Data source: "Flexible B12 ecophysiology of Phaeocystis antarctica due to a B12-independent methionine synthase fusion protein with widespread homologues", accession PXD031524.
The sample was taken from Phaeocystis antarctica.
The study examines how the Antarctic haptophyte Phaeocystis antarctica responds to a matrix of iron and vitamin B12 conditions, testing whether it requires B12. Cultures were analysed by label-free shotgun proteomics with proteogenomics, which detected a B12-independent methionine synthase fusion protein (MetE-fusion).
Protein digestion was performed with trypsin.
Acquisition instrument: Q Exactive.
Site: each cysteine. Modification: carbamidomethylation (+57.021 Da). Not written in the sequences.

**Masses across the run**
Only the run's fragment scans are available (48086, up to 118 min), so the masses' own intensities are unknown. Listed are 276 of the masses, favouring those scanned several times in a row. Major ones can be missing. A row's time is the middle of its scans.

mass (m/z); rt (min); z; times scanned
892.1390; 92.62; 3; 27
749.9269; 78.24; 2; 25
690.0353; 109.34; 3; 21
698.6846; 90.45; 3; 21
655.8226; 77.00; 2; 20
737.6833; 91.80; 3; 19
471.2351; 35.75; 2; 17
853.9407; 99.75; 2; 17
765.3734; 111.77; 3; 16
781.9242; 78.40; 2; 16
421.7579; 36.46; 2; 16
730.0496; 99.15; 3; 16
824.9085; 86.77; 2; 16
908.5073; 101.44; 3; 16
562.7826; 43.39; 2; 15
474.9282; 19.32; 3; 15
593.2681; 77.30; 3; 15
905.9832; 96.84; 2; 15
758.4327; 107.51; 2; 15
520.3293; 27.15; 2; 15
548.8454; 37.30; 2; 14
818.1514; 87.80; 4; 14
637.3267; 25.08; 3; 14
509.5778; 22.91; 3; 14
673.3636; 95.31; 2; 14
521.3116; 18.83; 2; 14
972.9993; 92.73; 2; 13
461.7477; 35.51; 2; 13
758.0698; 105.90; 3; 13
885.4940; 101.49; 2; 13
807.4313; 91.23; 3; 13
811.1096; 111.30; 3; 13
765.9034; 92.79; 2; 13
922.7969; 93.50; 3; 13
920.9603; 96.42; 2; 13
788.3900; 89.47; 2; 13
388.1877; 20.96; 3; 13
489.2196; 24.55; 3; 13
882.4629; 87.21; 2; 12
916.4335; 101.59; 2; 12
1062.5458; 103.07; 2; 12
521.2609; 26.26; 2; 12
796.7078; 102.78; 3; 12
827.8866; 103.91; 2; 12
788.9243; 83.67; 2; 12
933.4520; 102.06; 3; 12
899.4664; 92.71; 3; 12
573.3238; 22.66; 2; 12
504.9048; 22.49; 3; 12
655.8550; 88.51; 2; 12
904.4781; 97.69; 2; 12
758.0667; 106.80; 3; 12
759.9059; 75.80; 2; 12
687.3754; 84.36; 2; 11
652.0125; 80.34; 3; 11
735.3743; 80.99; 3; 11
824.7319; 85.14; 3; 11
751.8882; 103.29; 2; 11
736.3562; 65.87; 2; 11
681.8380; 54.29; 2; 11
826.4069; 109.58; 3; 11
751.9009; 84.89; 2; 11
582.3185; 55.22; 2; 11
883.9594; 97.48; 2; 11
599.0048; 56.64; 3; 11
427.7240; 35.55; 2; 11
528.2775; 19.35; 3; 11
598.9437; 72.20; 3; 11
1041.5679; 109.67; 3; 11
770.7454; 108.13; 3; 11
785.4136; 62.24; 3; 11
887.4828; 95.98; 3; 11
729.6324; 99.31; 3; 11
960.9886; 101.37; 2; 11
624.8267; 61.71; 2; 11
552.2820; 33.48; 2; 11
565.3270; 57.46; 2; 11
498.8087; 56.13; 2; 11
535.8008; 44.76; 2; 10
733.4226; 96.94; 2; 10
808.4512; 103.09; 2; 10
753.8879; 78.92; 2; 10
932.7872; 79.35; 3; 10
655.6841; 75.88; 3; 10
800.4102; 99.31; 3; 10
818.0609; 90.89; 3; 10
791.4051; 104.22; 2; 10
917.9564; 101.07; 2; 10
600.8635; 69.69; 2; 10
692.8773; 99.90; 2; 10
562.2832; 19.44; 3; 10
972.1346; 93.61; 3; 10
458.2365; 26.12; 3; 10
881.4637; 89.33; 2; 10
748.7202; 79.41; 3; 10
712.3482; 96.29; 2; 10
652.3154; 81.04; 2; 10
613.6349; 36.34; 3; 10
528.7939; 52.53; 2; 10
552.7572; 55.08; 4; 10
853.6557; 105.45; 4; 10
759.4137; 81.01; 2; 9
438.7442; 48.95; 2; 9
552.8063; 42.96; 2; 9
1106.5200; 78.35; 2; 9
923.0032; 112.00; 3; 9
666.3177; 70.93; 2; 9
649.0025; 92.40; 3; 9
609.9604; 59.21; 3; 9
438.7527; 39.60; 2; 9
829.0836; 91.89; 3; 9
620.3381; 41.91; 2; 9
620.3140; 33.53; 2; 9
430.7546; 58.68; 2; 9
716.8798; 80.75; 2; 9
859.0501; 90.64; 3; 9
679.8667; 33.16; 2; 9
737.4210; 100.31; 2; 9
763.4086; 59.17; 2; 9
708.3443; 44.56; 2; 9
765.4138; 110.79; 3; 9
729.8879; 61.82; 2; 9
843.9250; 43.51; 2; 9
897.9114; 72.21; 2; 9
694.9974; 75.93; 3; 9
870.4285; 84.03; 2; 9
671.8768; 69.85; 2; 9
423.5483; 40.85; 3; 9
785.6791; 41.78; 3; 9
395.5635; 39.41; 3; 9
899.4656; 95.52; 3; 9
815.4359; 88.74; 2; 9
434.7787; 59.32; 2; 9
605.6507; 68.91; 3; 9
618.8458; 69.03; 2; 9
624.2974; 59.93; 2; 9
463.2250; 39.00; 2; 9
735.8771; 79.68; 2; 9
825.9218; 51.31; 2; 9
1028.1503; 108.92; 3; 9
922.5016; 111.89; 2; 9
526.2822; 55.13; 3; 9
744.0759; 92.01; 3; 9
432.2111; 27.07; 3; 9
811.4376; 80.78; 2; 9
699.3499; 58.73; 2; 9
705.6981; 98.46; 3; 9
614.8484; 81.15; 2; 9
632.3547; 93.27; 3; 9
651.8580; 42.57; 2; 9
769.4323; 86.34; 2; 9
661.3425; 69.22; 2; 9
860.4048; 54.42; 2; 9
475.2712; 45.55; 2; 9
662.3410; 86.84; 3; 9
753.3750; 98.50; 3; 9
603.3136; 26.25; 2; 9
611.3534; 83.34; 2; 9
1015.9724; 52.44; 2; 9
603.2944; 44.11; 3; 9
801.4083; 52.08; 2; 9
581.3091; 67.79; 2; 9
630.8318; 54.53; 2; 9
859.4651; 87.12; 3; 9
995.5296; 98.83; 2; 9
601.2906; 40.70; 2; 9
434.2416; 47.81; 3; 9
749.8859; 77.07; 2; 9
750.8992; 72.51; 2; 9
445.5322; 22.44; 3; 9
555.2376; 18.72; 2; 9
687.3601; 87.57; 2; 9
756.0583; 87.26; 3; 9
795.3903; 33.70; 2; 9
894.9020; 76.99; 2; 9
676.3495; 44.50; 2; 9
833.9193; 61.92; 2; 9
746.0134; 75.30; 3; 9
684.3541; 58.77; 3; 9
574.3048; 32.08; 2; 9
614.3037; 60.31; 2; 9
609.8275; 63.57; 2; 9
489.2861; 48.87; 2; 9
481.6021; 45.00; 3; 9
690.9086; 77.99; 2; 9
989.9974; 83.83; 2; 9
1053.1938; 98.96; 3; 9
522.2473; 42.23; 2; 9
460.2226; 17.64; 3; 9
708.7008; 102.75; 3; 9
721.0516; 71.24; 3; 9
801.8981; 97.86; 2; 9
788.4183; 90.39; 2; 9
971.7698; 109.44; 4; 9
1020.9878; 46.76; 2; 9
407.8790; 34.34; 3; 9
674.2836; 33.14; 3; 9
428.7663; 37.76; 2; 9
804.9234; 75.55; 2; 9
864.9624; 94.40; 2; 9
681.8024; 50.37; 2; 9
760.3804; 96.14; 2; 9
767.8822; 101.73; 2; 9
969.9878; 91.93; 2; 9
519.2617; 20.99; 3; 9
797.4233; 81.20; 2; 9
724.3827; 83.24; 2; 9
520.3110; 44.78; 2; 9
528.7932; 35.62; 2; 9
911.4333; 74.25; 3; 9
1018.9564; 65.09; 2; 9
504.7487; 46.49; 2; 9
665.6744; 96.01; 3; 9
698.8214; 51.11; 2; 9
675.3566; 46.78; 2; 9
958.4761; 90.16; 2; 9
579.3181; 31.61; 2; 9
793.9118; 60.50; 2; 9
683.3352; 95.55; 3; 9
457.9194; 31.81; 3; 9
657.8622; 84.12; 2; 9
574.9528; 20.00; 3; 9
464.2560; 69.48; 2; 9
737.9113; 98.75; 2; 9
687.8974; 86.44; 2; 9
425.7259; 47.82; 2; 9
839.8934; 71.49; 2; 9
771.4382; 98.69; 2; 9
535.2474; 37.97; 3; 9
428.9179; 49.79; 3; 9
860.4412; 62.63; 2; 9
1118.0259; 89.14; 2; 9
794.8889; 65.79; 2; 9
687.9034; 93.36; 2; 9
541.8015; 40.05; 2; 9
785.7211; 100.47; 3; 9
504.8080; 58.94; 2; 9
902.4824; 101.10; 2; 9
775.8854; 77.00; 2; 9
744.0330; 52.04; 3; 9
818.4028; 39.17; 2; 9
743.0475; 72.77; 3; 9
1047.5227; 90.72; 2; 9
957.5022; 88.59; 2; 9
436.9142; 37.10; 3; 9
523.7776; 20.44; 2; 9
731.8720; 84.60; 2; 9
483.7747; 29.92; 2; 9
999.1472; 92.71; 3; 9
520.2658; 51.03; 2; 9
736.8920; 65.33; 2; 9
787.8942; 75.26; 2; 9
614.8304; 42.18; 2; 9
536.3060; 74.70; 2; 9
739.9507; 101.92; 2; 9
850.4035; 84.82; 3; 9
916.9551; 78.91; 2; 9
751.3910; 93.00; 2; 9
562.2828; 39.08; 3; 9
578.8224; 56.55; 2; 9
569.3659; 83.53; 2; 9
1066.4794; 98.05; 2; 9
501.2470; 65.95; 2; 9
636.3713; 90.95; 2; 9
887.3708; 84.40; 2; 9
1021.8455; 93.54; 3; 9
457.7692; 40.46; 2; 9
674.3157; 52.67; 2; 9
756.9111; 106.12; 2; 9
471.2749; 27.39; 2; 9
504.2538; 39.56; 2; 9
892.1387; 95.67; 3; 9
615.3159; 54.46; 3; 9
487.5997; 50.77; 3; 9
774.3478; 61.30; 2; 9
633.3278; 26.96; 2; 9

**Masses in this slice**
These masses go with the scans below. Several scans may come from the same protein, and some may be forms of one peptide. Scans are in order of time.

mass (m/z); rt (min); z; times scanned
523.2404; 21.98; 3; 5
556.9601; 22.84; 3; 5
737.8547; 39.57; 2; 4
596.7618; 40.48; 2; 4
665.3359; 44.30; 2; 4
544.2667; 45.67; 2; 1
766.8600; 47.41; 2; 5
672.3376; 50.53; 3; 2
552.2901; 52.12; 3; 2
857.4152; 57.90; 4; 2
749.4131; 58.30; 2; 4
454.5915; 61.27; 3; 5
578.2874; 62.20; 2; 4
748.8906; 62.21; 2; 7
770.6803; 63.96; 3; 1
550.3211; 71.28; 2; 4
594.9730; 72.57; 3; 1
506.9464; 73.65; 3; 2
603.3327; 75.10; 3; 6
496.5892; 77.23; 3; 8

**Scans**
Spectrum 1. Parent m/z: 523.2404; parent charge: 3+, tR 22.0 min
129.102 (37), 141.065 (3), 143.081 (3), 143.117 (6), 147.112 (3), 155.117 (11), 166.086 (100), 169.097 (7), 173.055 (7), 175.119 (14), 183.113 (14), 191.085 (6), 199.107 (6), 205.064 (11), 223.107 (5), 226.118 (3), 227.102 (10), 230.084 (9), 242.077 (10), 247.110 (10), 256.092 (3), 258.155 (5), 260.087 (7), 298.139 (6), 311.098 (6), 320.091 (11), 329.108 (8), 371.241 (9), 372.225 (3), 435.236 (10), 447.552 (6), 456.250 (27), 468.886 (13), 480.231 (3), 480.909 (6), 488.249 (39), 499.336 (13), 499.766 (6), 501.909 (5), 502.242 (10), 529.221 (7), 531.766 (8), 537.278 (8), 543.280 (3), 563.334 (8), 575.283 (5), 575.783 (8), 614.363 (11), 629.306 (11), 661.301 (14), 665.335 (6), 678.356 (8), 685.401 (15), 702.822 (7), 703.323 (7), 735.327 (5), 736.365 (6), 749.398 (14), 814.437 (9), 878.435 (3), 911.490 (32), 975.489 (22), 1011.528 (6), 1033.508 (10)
Candidate peptides:
1. VM[Oxidation]GDSSPEADKLM[Oxidation]R | 0.99
From: Thioredoxin domain-containing protein (PANT1444_LOCUS9304, A0A7S0HKB6)
Fragment matches: y1+ at 175.119, y3+ at 435.236, y4+ at 563.334, y5+ at 678.356, y6+ at 749.398, y7+ at 878.435, y8+ at 975.489, y8++ at 488.249, y9++ at 531.766, y10++ at 575.283, y12++ at 661.301, b2+ at 247.110, y2-CH4SO+ at 258.155, y3-CH4SO+ at 371.241, y4-CH4SO+ at 499.336, y5-CH4SO+ at 614.363, y6-CH4SO+ at 685.401, y7-CH4SO+ at 814.437, y8-CH4SO+ at 911.490, y8-CH4SO++ at 456.250, y9-CH4SO++ at 499.766, y10-CH4SO++ at 543.280, y12-CH4SO++ at 629.306, b2-CH4SO+ at 183.113, b6-CH4SO+ at 529.221, p-CH4SO+++ at 501.909, internal GDS-H2O at 242.077, internal GDS at 260.087, internal PEA at 298.139, internal M[Oxidation]GD at 320.091

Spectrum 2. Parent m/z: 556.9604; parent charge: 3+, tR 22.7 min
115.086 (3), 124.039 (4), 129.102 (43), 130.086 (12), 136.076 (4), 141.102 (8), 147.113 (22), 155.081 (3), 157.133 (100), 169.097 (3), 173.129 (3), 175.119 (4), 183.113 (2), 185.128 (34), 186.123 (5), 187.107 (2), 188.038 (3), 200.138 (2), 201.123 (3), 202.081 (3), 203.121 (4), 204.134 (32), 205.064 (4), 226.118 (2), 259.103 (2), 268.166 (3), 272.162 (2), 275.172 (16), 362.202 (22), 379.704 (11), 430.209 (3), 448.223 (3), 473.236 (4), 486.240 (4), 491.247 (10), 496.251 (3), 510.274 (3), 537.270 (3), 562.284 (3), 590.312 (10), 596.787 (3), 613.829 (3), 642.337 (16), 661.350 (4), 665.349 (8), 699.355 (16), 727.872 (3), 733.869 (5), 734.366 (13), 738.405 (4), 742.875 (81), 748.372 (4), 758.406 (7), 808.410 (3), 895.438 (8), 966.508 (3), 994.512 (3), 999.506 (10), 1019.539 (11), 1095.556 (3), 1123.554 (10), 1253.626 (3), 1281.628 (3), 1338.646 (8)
Candidate peptides:
1. ALSNGARPGSPAVESAGK | 0.99
From: Uncharacterized protein (PANT1444_LOCUS12258, A0A7S0ERJ9)
Fragment matches: y1+ at 147.113, y2+ at 204.134, y3+ at 275.172, y4+ at 362.202, y5+ at 491.247, y6+ at 590.312, y7+ at 661.350, y8+ at 758.406, y8++ at 379.704, y11+ at 999.506, y13++ at 613.829, y14++ at 642.337, y15++ at 699.355, y16++ at 742.875, b2+ at 185.128, b3+ at 272.162, y1-H2O+ at 129.102, y1-NH3+ at 130.086, y2-H2O+ at 186.123, y2-NH3+ at 187.107, y5-H2O+ at 473.236, y16-H2O++ at 733.869, y16-NH3++ at 734.366, b6-H2O+ at 496.251, a2+ at 157.133, internal PA-CO at 141.102, internal PG at 155.081, internal PA at 169.097, internal LS-CO at 173.129, internal LS-H2O at 183.113, internal LS at 201.123, internal SN at 202.081, internal SNG at 259.103, internal PAV at 268.166

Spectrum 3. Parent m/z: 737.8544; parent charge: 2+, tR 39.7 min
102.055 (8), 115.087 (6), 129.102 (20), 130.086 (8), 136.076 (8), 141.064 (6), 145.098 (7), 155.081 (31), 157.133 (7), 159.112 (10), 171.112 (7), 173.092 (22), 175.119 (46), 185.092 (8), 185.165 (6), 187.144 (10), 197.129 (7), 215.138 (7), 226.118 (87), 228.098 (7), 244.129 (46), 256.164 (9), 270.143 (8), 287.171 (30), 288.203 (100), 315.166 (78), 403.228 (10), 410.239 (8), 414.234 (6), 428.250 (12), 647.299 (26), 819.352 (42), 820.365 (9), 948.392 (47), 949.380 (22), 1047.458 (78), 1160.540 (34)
Candidate peptides:
1. ATAAIVEGDEDDIR | 0.99
From: Tim44-like domain-containing protein (PANT1444_LOCUS4196, A0A7S0HDP5)
Fragment matches: y1+ at 175.119, y2+ at 288.203, y3+ at 403.228, y5+ at 647.299, y7+ at 819.352, y8+ at 948.392, y9+ at 1047.458, y10+ at 1160.540, b2+ at 173.092, b3+ at 244.129, b4+ at 315.166, b5+ at 428.250, b2-H2O+ at 155.081, b3-H2O+ at 226.118, b5-H2O+ at 410.239, a2+ at 145.098, a4+ at 287.171, internal AAI at 256.164, imm E at 102.055

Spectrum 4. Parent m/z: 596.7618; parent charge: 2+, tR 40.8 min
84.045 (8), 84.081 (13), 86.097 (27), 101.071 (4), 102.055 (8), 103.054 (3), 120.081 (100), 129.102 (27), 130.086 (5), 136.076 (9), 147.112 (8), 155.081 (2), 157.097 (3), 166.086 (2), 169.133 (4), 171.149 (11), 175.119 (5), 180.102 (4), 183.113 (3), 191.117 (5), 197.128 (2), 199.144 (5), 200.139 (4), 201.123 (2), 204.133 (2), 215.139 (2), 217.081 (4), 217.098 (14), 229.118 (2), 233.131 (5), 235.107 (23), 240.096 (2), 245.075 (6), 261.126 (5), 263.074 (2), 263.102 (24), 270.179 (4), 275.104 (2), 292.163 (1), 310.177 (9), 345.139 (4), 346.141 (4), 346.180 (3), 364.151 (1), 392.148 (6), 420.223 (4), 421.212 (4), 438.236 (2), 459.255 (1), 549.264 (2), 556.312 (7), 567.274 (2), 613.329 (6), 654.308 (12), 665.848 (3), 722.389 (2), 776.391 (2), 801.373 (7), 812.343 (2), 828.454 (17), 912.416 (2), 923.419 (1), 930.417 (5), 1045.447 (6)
Candidate peptides:
1. FDEFSEQYK | 0.99
From: Thioredoxin domain-containing protein (PANT1444_LOCUS9304, A0A7S0HKB6)
Fragment matches: y1+ at 147.112, y2+ at 310.177, y3+ at 438.236, y4+ at 567.274, y5+ at 654.308, y6+ at 801.373, y7+ at 930.417, y8+ at 1045.447, b2+ at 263.102, b3+ at 392.148, y1-H2O+ at 129.102, y1-NH3+ at 130.086, y2-H2O+ at 292.163, y3-H2O+ at 420.223, y3-NH3+ at 421.212, y4-H2O+ at 549.264, y7-H2O+ at 912.416, a2+ at 235.107, a3+ at 364.151, internal SE at 217.081, internal DE at 245.075, internal SEQ at 345.139, imm E-H2O at 84.045, imm K-NH3 at 84.081, imm Q at 101.071, imm E at 102.055, imm F at 120.081, imm Y at 136.076

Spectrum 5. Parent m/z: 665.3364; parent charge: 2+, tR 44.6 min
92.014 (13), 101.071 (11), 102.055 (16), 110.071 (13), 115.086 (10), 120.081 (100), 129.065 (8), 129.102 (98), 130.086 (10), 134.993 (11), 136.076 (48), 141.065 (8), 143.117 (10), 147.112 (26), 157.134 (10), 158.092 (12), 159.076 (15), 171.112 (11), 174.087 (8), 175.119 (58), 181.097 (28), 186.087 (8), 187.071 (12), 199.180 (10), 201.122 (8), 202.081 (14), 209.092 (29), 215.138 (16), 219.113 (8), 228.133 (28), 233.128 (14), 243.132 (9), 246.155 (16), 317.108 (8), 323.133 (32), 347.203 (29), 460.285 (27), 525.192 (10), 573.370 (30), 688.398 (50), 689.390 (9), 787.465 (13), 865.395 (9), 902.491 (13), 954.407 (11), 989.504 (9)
Candidate peptides:
1. EPNSDVDIITAR | 0.99
From: Large ribosomal subunit protein uL2m (rpl2, G9FI66)
Fragment matches: y1+ at 175.119, y2+ at 246.155, y3+ at 347.203, y4+ at 460.285, y5+ at 573.370, y6+ at 688.398, y7+ at 787.465, y8+ at 902.491, y1-NH3+ at 158.092, b2-H2O+ at 209.092, b3-H2O+ at 323.133, b5-H2O+ at 525.192, a1+ at 102.055, internal NSD at 317.108

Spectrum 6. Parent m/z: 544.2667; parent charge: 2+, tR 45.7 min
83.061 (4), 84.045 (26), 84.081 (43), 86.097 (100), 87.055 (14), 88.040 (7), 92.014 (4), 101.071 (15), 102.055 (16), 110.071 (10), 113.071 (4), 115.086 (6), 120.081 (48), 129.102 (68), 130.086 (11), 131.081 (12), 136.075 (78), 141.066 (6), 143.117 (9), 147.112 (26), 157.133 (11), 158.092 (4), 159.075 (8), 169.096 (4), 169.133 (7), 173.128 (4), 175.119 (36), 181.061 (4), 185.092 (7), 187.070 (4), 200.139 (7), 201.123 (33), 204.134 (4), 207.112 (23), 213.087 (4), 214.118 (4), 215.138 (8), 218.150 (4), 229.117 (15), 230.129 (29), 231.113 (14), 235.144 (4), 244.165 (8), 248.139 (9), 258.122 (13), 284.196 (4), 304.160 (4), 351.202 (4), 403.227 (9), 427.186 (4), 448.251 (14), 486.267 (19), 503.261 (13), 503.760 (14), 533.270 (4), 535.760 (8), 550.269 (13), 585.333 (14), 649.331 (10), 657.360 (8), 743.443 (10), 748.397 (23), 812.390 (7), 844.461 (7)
Candidate peptides:
1. QFYVM[Oxidation]VER | 0.99
From: RNA helicase (PANT1444_LOCUS18692, A0A6T7TRS1)
Fragment matches: y1+ at 175.119, y2+ at 304.160, y3+ at 403.227, y4+ at 550.269, y5+ at 649.331, y6+ at 812.390, y1-NH3+ at 158.092, y4-CH4SO+ at 486.267, y5-CH4SO+ at 585.333, y6-CH4SO+ at 748.397, b2-H2O+ at 258.122, a1+ at 101.071, a2+ at 248.139, p-NH3++ at 535.760, imm E-H2O at 84.045, imm E at 102.055, imm F at 120.081, imm Y at 136.075

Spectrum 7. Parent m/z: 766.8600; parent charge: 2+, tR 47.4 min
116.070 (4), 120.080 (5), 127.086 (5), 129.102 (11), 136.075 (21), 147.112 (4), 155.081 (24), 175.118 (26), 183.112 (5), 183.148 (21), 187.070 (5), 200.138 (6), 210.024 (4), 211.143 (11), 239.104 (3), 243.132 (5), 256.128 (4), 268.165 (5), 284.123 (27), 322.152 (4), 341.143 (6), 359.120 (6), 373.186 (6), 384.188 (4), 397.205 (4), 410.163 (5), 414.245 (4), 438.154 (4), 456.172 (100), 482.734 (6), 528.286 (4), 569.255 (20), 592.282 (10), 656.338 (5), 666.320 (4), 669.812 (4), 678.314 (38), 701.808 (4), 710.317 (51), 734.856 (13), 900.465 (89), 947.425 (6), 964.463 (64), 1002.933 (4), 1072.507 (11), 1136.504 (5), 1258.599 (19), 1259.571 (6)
Candidate peptides:
1. IPGEGDPFQNGVM[Oxidation]R | 0.99
From: Uncharacterized protein (PANT1444_LOCUS12258, A0A7S0ERJ9)
Fragment matches: y1+ at 175.118, y2+ at 322.152, y5+ at 592.282, y8+ at 964.463, y8++ at 482.734, y10+ at 1136.504, y13++ at 710.317, b2+ at 211.143, b3+ at 268.165, b4+ at 397.205, b6+ at 569.255, y4-CH4SO+ at 414.245, y5-CH4SO+ at 528.286, y8-CH4SO+ at 900.465, y8-NH3+ at 947.425, y10-CH4SO+ at 1072.507, y13-CH4SO++ at 678.314, y13-NH3++ at 701.808, a2+ at 183.148, p-CH4SO++ at 734.856, internal PGE at 284.123, internal PGEG at 341.143, internal GEGD at 359.120, internal PFQ at 373.186, internal PGEGD at 456.172, imm F at 120.080

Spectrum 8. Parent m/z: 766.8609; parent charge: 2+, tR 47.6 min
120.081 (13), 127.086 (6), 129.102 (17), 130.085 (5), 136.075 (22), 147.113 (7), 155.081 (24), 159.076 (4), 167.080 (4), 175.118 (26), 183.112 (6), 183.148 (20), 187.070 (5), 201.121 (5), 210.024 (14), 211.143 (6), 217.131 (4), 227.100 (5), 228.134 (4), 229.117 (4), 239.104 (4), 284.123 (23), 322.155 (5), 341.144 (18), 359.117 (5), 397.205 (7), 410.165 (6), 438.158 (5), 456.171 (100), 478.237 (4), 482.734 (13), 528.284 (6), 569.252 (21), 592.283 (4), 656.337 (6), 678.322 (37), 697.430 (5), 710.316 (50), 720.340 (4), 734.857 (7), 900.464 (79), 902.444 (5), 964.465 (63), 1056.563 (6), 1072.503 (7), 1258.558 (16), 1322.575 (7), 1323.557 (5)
The same precursor as scan 7 and at about the same time. The peaks in common include scan 7's b4+, b6+, y1+, y2+, y5+, y8+, y8++ and y13++.
Candidate peptides:
1. IPGEGDPFQNGVM[Oxidation]R | 0.99
From: Uncharacterized protein (PANT1444_LOCUS12258, A0A7S0ERJ9)
Fragment matches: y1+ at 175.118, y2+ at 322.155, y4+ at 478.237, y5+ at 592.283, y6+ at 720.340, y8+ at 964.465, y8++ at 482.734, y12+ at 1322.575, y13++ at 710.316, b2+ at 211.143, b4+ at 397.205, b6+ at 569.252, y5-CH4SO+ at 528.284, y8-CH4SO+ at 900.464, y10-CH4SO+ at 1072.503, a2+ at 183.148, p-CH4SO++ at 734.857, internal PGE at 284.123, internal PGEG at 341.144, internal GEGD at 359.117, internal PGEGD at 456.171, imm F at 120.081

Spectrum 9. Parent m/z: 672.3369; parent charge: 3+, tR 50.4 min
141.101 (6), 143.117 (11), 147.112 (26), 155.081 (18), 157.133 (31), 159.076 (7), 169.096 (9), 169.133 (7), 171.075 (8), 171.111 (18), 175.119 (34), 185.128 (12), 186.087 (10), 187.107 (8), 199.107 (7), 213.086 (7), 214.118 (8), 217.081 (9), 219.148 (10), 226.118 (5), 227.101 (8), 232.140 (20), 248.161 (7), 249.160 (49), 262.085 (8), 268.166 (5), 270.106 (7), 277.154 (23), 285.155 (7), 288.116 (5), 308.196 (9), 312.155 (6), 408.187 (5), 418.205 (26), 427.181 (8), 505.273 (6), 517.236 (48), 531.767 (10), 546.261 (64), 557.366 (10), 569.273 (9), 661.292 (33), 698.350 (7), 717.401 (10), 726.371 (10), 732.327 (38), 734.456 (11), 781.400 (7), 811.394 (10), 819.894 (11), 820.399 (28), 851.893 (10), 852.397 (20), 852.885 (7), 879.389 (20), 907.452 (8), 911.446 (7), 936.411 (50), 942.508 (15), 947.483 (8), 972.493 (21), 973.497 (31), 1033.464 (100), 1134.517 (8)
Candidate peptides:
1. ALKPPIGGM[Oxidation]TPGFADQGEGR | 0.99
From: Uncharacterized protein (PANT1444_LOCUS12258, A0A7S0ERJ9)
Fragment matches: y1+ at 175.119, y2+ at 232.140, y4+ at 418.205, y5+ at 546.261, y6+ at 661.292, y7+ at 732.327, y8+ at 879.389, y9+ at 936.411, y10+ at 1033.464, y10++ at 517.236, y11+ at 1134.517, y17++ at 851.893, y19++ at 972.493, b2+ at 185.128, b8+ at 734.456, y17-CH4SO++ at 819.894, b15-H2O++ at 726.371, a2+ at 157.133, internal IG-CO at 143.117, internal PG at 155.081, internal IG at 171.111, internal QG at 186.087, internal TP at 199.107, internal GGM[Oxidation] at 262.085, internal PIG at 268.166, internal PPI at 308.196, internal PPIGGM[Oxidation] at 569.273, y17++ 13C at 852.397

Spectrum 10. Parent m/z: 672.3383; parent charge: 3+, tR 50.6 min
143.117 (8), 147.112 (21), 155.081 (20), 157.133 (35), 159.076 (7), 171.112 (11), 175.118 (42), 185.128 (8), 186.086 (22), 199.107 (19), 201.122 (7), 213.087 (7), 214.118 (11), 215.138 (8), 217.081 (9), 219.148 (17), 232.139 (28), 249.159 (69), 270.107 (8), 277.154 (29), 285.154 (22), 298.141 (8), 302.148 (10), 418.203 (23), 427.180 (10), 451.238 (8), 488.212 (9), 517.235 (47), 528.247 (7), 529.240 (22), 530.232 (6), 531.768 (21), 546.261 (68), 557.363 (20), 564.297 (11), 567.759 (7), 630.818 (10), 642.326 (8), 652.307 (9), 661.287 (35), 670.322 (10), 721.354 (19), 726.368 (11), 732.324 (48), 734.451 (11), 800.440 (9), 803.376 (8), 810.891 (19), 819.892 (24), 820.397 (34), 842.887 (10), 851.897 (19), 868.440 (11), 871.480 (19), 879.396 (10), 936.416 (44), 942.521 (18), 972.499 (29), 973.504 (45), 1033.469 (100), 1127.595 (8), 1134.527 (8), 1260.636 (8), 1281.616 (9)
Same precursor as scan 9 and at about the same time. Shared peaks include scan 9's y6+, y7+, y8+, y9+, y10+, y10++, y11+ and y17++.
Candidate peptides:
1. ALKPPIGGM[Oxidation]TPGFADQGEGR | 0.99
From: Uncharacterized protein (PANT1444_LOCUS12258, A0A7S0ERJ9)
Fragment matches: y1+ at 175.118, y2+ at 232.139, y4+ at 418.203, y5+ at 546.261, y6+ at 661.287, y7+ at 732.324, y8+ at 879.396, y9+ at 936.416, y10+ at 1033.469, y10++ at 517.235, y11+ at 1134.527, y11++ at 567.759, y16++ at 803.376, y17++ at 851.897, b2+ at 185.128, b8+ at 734.451, y5-H2O+ at 528.247, y5-NH3+ at 529.240, y17-CH4SO++ at 819.892, y17-H2O++ at 842.887, b15-H2O++ at 726.368, a2+ at 157.133, internal IG-CO at 143.117, internal PG at 155.081, internal IG at 171.112, internal QG at 186.086, internal TP at 199.107, internal PGF at 302.148, internal PGFAD at 488.212, y17-CH4SO++ 13C at 820.397

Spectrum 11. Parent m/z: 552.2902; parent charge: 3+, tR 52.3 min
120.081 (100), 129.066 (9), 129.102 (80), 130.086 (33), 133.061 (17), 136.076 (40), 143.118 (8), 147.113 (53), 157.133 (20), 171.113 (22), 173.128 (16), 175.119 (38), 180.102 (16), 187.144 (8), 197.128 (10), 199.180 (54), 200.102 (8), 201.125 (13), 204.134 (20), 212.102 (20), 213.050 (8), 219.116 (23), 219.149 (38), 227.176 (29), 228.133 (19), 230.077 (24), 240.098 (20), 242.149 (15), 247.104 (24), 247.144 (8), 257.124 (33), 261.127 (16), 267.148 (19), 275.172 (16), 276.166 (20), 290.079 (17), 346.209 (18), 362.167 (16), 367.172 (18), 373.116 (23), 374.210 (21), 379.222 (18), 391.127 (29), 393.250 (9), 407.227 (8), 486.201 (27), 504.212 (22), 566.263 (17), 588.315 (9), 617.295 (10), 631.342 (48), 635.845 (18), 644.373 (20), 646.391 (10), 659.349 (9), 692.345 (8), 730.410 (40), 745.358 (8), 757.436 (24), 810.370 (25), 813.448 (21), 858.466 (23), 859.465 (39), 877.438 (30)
Candidate peptides:
1. QGAQPTDTVHNIFVK | 0.90
From: Ribosomal protein S16 (rps16, G9FIB6)
Fragment matches: y1+ at 147.113, y3+ at 393.250, y3++ at 197.128, y6+ at 757.436, y6++ at 379.222, y11++ at 635.845, b3+ at 257.124, y1-H2O+ at 129.102, y1-NH3+ at 130.086, b3-NH3+ at 240.098, b4-H2O+ at 367.172, b6-NH3+ at 566.263, imm F at 120.081

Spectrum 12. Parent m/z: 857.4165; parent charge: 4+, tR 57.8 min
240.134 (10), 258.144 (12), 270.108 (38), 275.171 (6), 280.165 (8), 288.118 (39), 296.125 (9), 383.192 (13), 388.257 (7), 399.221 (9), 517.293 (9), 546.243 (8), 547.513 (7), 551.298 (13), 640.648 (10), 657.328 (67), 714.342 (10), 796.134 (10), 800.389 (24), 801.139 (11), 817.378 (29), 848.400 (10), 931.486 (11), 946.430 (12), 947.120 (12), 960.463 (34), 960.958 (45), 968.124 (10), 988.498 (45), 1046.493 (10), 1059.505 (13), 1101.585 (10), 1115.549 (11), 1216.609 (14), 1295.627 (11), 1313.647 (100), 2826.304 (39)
Candidate peptides:
1. IDPTVTM[Oxidation]M[Oxidation]TVEEKPDITYNDIGGNKDEIQK | 0.90
From: AAA+ ATPase domain-containing protein (PANT1444_LOCUS8065, A0A7S0EFJ1)
Fragment matches: y2+ at 275.171, y3+ at 388.257, y4+ at 517.293, y8+ at 931.486, y9+ at 988.498, y10+ at 1101.585, y10++ at 551.298, y11+ at 1216.609, y17++ at 960.463, y17+++ at 640.648, y2-NH3+ at 258.144, y12-NH3+ at 1313.647, y12-NH3++ at 657.328, internal PTVT at 399.221, y17++ 13C at 960.958

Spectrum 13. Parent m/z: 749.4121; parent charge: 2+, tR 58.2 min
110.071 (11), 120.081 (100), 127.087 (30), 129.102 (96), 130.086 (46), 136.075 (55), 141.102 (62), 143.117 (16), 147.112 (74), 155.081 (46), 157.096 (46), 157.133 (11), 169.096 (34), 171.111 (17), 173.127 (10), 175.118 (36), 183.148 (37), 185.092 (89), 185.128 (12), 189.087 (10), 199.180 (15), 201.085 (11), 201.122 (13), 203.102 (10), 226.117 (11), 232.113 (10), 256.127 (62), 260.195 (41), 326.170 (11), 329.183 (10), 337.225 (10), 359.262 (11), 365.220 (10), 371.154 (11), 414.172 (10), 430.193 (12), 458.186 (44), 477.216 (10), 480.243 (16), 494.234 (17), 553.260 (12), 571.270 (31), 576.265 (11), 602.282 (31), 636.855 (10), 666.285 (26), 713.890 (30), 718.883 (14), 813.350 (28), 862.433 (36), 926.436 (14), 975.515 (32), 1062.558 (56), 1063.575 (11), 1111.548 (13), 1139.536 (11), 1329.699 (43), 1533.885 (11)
Candidate peptides:
1. APGPIDTESTGIVIK | 0.99
From: Tim44-like domain-containing protein (PANT1444_LOCUS4196, A0A7S0HDP5)
Fragment matches: y1+ at 147.112, y2+ at 260.195, y3+ at 359.262, y10+ at 1062.558, y12++ at 636.855, y14++ at 713.890, b2+ at 169.096, b3+ at 226.117, b12+ at 1139.536, y1-H2O+ at 129.102, y1-NH3+ at 130.086, a2+ at 141.102, internal PID at 326.170, internal PGPID at 480.243

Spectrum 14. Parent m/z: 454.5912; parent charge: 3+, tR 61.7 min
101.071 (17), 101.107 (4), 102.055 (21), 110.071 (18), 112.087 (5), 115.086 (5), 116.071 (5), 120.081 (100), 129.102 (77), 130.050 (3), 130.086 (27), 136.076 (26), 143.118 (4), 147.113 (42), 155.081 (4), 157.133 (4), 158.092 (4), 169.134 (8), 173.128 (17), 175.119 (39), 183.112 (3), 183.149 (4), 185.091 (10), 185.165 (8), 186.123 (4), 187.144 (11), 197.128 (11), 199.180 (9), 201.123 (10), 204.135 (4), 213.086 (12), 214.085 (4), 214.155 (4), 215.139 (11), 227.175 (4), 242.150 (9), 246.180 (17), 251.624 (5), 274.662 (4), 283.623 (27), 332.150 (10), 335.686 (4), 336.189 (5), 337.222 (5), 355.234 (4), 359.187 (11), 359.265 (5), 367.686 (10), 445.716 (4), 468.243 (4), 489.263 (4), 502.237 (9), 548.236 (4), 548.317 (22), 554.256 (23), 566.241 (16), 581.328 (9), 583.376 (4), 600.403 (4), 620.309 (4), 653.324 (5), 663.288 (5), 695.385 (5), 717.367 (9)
Candidate peptides:
1. FM[Oxidation]RDPVQILVK | 0.99
From: RNA helicase (PANT1444_LOCUS18692, A0A6T7TRS1)
Fragment matches: y1+ at 147.113, y2+ at 246.180, y3+ at 359.265, y5+ at 600.403, b4+ at 566.241, b4++ at 283.623, b5+ at 663.288, b5++ at 332.150, b7++ at 445.716, y1-H2O+ at 129.102, y1-NH3+ at 130.086, y5-NH3+ at 583.376, b4-CH4SO+ at 502.237, b4-H2O+ at 548.236, internal QIL at 355.234, imm Q at 101.071, imm K at 101.107, imm R-NH3 at 112.087, imm F at 120.081

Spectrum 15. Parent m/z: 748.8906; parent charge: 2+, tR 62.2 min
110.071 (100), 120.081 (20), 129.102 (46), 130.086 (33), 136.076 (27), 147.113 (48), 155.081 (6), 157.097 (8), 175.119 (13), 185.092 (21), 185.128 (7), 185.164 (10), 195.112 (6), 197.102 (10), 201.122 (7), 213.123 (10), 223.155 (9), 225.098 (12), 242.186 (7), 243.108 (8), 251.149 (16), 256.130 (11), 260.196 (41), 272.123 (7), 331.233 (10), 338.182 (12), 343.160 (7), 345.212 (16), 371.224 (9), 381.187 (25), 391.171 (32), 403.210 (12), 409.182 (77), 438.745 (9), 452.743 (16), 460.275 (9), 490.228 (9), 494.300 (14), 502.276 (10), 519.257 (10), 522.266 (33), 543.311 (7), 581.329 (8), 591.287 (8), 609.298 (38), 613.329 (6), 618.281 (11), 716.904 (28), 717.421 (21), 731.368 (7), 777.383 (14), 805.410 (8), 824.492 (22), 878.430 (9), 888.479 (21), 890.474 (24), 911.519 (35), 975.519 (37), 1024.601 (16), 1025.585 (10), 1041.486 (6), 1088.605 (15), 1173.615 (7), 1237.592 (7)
Candidate peptides: none found

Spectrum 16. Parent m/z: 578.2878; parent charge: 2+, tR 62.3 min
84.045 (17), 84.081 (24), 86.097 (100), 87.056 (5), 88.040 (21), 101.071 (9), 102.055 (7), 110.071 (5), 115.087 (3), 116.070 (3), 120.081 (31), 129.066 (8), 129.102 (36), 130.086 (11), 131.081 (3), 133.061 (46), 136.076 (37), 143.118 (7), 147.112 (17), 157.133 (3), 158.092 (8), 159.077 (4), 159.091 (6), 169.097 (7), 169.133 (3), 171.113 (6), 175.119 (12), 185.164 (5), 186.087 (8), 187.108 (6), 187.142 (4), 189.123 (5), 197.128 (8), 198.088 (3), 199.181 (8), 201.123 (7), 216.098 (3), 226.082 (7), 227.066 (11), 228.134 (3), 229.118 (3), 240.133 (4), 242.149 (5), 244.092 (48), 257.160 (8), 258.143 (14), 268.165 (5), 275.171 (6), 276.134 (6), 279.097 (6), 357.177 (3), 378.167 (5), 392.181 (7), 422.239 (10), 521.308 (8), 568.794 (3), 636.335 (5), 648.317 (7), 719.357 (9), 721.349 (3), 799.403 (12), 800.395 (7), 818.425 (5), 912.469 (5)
Candidate peptides:
1. DQIYDVFQK | 0.99
From: RNA helicase (PANT1444_LOCUS18692, A0A6T7TRS1)
Fragment matches: y1+ at 147.112, y2+ at 275.171, y3+ at 422.239, y4+ at 521.308, y5+ at 636.335, y6+ at 799.403, b2+ at 244.092, b3+ at 357.177, y1-H2O+ at 129.102, y1-NH3+ at 130.086, y2-H2O+ at 257.160, y2-NH3+ at 258.143, b2-H2O+ at 226.082, b2-NH3+ at 227.066, a1+ at 88.040, a2+ at 216.098, internal QI at 242.149, internal FQ at 276.134, internal YD at 279.097, internal YDV at 378.167, internal IYD at 392.181, imm Q-NH3 at 84.045, imm K-NH3 at 84.081, imm L/I at 86.097, imm Q at 101.071, imm F at 120.081, imm Y at 136.076

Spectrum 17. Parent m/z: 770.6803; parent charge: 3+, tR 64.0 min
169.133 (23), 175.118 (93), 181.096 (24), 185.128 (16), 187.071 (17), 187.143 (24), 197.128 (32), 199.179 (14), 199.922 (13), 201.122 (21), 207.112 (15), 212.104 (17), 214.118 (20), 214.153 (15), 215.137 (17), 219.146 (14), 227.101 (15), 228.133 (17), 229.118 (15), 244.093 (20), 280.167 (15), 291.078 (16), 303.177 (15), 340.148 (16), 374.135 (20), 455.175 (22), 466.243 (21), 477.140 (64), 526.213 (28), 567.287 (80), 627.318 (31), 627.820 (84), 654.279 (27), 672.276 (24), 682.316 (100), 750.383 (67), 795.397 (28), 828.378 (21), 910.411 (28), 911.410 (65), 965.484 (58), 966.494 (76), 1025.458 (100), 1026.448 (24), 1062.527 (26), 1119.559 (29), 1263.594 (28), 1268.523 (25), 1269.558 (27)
Candidate peptides:
1. QLDDAEVGTLNEDDLDTYQR | 0.99
From: UBA domain-containing protein (PANT1444_LOCUS2832, A0A7S0H8L3)
Fragment matches: y1+ at 175.118, y2+ at 303.177, y3+ at 466.243, y4+ at 567.287, y5+ at 682.316, y6+ at 795.397, y7+ at 910.411, y8+ at 1025.458, y10+ at 1268.523, b6+ at 672.276, b8+ at 828.378, y18-NH3++ at 1026.448, b3-NH3+ at 340.148, b4-NH3+ at 455.175, b5-NH3+ at 526.213, b6-H2O+ at 654.279, b9-H2O+ at 911.410, a2+ at 214.153, internal DA at 187.071, internal TL-CO at 187.143, internal TL-H2O at 197.128, internal LD-CO at 201.122, internal TL at 215.137, internal LN at 228.133, internal LD at 229.118, internal NE at 244.093

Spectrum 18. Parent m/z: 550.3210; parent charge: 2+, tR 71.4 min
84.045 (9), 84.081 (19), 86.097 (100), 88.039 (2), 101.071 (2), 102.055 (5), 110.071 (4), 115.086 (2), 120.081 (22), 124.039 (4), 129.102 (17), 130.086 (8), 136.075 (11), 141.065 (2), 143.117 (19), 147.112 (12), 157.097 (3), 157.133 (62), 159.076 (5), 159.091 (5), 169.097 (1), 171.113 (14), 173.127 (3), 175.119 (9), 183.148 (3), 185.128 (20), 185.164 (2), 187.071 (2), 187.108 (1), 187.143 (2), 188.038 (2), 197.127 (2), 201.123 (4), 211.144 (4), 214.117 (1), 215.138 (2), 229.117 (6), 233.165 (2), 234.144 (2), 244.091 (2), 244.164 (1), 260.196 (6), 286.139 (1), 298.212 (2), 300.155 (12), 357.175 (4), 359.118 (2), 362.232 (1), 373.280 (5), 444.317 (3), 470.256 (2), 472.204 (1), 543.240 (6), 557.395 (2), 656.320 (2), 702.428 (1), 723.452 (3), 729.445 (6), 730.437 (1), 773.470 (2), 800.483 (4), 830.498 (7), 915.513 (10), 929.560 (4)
Candidate peptides:
1. ALDAGDIALLK | 0.99
From: AAA+ ATPase domain-containing protein (PANT1444_LOCUS8065, A0A7S0EFJ1)
Fragment matches: y1+ at 147.112, y2+ at 260.196, y3+ at 373.280, y4+ at 444.317, y5+ at 557.395, y7+ at 729.445, y8+ at 800.483, y9+ at 915.513, b2+ at 185.128, b3+ at 300.155, b6+ at 543.240, b7+ at 656.320, y1-H2O+ at 129.102, y1-NH3+ at 130.086, a2+ at 157.133, internal DA-CO at 159.076, internal DA at 187.071, internal LD-CO at 201.123, internal LD at 229.117, internal DAG at 244.091, internal GDI at 286.139, internal IAL at 298.212, internal LDAG at 357.175, internal DAGD at 359.118, imm K-NH3 at 84.081, imm L/I at 86.097, imm D at 88.039

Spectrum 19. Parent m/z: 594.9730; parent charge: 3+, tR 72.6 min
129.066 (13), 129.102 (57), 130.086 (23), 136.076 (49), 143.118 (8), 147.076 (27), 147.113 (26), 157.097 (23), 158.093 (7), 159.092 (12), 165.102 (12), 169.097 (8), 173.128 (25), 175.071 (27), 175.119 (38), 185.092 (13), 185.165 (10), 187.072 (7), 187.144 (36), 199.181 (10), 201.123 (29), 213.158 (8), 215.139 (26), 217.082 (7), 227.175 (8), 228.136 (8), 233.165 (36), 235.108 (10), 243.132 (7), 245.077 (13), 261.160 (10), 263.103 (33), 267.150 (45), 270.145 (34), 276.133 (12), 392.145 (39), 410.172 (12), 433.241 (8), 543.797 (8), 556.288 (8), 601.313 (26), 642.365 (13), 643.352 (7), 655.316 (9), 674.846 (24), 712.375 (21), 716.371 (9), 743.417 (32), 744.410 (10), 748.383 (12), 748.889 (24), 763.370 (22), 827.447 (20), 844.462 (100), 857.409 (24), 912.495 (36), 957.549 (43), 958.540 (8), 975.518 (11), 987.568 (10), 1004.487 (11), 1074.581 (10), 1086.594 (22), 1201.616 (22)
Candidate peptides:
1. SSLFFDEITTNRPQK | 0.99
From: Large ribosomal subunit protein uL2m (rpl2, G9FI66)
Fragment matches: y1+ at 147.113, y5+ at 642.365, y6+ at 743.417, y7+ at 844.462, y8+ at 957.549, y9+ at 1086.594, y9++ at 543.797, y10+ at 1201.616, y10++ at 601.313, y11++ at 674.846, y12++ at 748.383, b2+ at 175.071, y1-H2O+ at 129.102, y1-NH3+ at 130.086, y7-NH3+ at 827.447, b3-H2O+ at 270.145, a2+ at 147.076, internal FDE at 392.145, internal FFD at 410.172

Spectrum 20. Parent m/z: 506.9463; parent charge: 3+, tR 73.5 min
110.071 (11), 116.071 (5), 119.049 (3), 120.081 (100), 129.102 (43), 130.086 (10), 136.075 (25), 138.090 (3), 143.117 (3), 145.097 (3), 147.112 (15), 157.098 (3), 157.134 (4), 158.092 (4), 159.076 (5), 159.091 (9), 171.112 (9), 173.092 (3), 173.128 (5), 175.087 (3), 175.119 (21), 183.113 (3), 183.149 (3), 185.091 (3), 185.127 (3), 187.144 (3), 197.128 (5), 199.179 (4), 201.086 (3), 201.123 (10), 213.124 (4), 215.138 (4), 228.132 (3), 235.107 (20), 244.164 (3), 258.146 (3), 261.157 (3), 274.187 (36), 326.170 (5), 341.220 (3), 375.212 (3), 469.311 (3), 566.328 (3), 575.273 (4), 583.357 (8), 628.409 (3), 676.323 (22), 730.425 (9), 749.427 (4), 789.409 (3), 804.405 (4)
Candidate peptides:
1. KGVAINFLTADDVR | 0.99
From: RNA helicase (PANT1444_LOCUS18692, A0A6T7TRS1)
Fragment matches: y1+ at 175.119, y2+ at 274.187, y5+ at 575.273, y6+ at 676.323, y7+ at 789.409, b5+ at 469.311, b6+ at 583.357, b7+ at 730.425, y1-NH3+ at 158.092, b6-NH3+ at 566.328, internal GV-CO at 129.102, internal VA-CO at 143.117, internal TA-CO at 145.097, internal GV at 157.098, internal AI-CO at 157.134, internal VA at 171.112, internal TA at 173.092, internal AI at 185.127, internal LT-CO at 187.144, internal LT-H2O at 197.128, internal LT at 215.138, internal IN at 228.132, internal GVAI at 341.220, imm F at 120.081

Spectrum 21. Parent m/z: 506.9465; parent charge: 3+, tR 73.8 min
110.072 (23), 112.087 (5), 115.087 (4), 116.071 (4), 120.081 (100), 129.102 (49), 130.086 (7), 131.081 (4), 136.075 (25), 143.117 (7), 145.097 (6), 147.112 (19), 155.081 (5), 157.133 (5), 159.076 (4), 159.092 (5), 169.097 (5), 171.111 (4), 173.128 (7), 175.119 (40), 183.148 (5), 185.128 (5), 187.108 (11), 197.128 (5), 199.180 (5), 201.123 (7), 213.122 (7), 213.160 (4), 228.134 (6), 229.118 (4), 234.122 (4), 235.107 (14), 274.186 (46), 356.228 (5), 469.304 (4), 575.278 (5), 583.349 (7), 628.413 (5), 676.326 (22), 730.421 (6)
The same precursor as scan 20 and at about the same time. Shared peaks include that scan's b5+, b6+, b7+, y1+, y2+, y5+ and y6+.
Candidate peptides:
1. KGVAINFLTADDVR | 0.99
From: RNA helicase (PANT1444_LOCUS18692, A0A6T7TRS1)
Fragment matches: y1+ at 175.119, y2+ at 274.186, y5+ at 575.278, y6+ at 676.326, b4+ at 356.228, b5+ at 469.304, b6+ at 583.349, b7+ at 730.421, b2-NH3+ at 169.097, internal VA-CO at 143.117, internal AI-CO at 157.133, internal VA at 171.111, internal AI at 185.128, internal IN at 228.134, imm R-NH3 at 112.087, imm F at 120.081

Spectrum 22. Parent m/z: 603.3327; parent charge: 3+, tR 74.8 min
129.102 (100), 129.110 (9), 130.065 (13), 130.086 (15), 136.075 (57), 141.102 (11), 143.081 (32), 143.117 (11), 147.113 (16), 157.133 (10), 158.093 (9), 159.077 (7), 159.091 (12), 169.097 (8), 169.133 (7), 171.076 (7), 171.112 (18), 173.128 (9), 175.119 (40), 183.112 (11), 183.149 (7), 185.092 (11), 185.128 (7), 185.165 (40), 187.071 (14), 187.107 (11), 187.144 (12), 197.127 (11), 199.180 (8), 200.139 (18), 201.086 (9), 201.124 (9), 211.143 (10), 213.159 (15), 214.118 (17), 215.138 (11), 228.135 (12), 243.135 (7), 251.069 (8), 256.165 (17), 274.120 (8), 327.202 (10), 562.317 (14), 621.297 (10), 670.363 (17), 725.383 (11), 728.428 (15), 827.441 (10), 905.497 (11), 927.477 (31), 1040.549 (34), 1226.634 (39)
Candidate peptides:
1. AALVNLGELTTYDTAKK | 0.99
From: Mitochondrial carrier protein (PANT1444_LOCUS5938, A0A7S0EB55)
Fragment matches: y1+ at 147.113, y5+ at 562.317, y6+ at 725.383, y8+ at 927.477, y9+ at 1040.549, y11+ at 1226.634, y12++ at 670.363, b2+ at 143.081, b3+ at 256.165, y1-H2O+ at 129.102, y1-NH3+ at 130.086, internal LVN at 327.202, imm Y at 136.075

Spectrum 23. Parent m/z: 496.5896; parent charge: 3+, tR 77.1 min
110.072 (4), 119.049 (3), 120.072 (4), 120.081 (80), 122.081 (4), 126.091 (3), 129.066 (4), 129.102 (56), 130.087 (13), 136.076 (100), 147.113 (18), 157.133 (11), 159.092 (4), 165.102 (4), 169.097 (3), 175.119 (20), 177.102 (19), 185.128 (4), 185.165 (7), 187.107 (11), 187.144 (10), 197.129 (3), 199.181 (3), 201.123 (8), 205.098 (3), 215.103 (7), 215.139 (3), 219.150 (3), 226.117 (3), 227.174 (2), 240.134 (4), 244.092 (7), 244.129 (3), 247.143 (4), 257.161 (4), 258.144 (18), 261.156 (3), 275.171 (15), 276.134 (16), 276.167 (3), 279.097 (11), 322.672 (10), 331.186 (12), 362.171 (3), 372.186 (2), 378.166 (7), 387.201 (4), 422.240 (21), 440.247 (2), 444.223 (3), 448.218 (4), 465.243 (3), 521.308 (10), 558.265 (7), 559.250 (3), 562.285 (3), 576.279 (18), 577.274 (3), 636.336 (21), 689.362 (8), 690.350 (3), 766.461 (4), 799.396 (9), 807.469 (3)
Compared with scan 16, this peptide measures about 332.19 Da heavier. Shared peaks include scan 16's y1+, y2+, y3+, y4+, y5+ and y6+. Shifted by that mass: that scan's b2+ to 576.279 (b5+ here), b3+ to 689.362 (b6+ here).
Candidate peptides:
1. GFKDQIYDVFQK | 0.99
From: RNA helicase (PANT1444_LOCUS18692, A0A6T7TRS1)
Fragment matches: y1+ at 147.113, y2+ at 275.171, y3+ at 422.240, y4+ at 521.308, y4++ at 261.156, y5+ at 636.336, y6+ at 799.396, b2+ at 205.098, b4+ at 448.218, b5+ at 576.279, b6+ at 689.362, y1-H2O+ at 129.102, y1-NH3+ at 130.087, y2-H2O+ at 257.161, y2-NH3+ at 258.144, b5-H2O+ at 558.265, b5-NH3+ at 559.250, a2+ at 177.102, internal DV-CO at 187.107, internal DV at 215.103, internal VF-CO at 219.150, internal DQ at 244.092, internal KD at 244.129, internal VF at 247.143, internal FQ at 276.134, internal YD at 279.097, internal DVF at 362.171, internal KDQ at 372.186, internal YDV at 378.166, imm F at 120.081, imm Y at 136.076

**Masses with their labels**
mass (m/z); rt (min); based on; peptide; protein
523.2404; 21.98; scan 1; VM[Oxidation]GDSSPEADKLM[Oxidation]R; Thioredoxin domain-containing protein (A0A7S0HKB6)
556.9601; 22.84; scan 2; ALSNGARPGSPAVESAGK; Uncharacterized protein (A0A7S0ERJ9)
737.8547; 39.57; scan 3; ATAAIVEGDEDDIR; Tim44-like domain-containing protein (A0A7S0HDP5)
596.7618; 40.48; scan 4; FDEFSEQYK; Thioredoxin domain-containing protein (A0A7S0HKB6)
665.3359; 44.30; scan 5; EPNSDVDIITAR; rpl2
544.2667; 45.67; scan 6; QFYVM[Oxidation]VER; RNA helicase (A0A6T7TRS1)
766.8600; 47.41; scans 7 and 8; IPGEGDPFQNGVM[Oxidation]R; Uncharacterized protein (A0A7S0ERJ9)
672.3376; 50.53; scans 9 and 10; ALKPPIGGM[Oxidation]TPGFADQGEGR; Uncharacterized protein (A0A7S0ERJ9)
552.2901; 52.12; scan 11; QGAQPTDTVHNIFVK; rps16
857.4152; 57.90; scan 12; IDPTVTM[Oxidation]M[Oxidation]TVEEKPDITYNDIGGNKDEIQK; AAA+ ATPase domain-containing protein (A0A7S0EFJ1)
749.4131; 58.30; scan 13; APGPIDTESTGIVIK; Tim44-like domain-containing protein (A0A7S0HDP5)
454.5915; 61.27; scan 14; FM[Oxidation]RDPVQILVK; RNA helicase (A0A6T7TRS1)
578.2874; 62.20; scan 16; DQIYDVFQK; RNA helicase (A0A6T7TRS1)
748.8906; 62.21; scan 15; unassigned; -
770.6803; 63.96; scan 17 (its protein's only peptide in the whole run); QLDDAEVGTLNEDDLDTYQR; UBA domain-containing protein (A0A7S0H8L3) (rests on one peptide)
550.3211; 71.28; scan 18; ALDAGDIALLK; AAA+ ATPase domain-containing protein (A0A7S0EFJ1)
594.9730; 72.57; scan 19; SSLFFDEITTNRPQK; rpl2
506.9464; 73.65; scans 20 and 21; KGVAINFLTADDVR; RNA helicase (A0A6T7TRS1)
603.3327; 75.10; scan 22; AALVNLGELTTYDTAKK; Mitochondrial carrier protein (A0A7S0EB55)
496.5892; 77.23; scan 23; GFKDQIYDVFQK; RNA helicase (A0A6T7TRS1)

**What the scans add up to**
- Scans 1 and 4: 2 peptides of Thioredoxin domain-containing protein (PANT1444_LOCUS9304, A0A7S0HKB6). These scans cover residues 82-90 and 97-110 of its 149 residues.
- Scans 2, 7, 8, 9 and 10: 3 peptides of Uncharacterized protein (PANT1444_LOCUS12258, A0A7S0ERJ9). These scans cover residues 53-66, 153-170 and 190-209 of its 219 residues.
- Scans 3 and 13: 2 peptides of Tim44-like domain-containing protein (PANT1444_LOCUS4196, A0A7S0HDP5). These scans cover residues 86-100 and 254-267 of its 305 residues.
- Scans 5 and 19: 2 peptides of Large ribosomal subunit protein uL2m (rpl2, G9FI66). These scans cover residues 17-31 and 71-82 of its 280 residues.
- Scans 6, 14, 16, 20, 21 and 23: 5 peptides of RNA helicase (PANT1444_LOCUS18692, A0A6T7TRS1). These scans cover residues 180-191, 216-226, 237-244 and 358-371 of its 395 residues.
- Scans 12 and 18: 2 peptides of AAA+ ATPase domain-containing protein (PANT1444_LOCUS8065, A0A7S0EFJ1). These scans cover residues 20-30 and 153-182 of its 306 residues.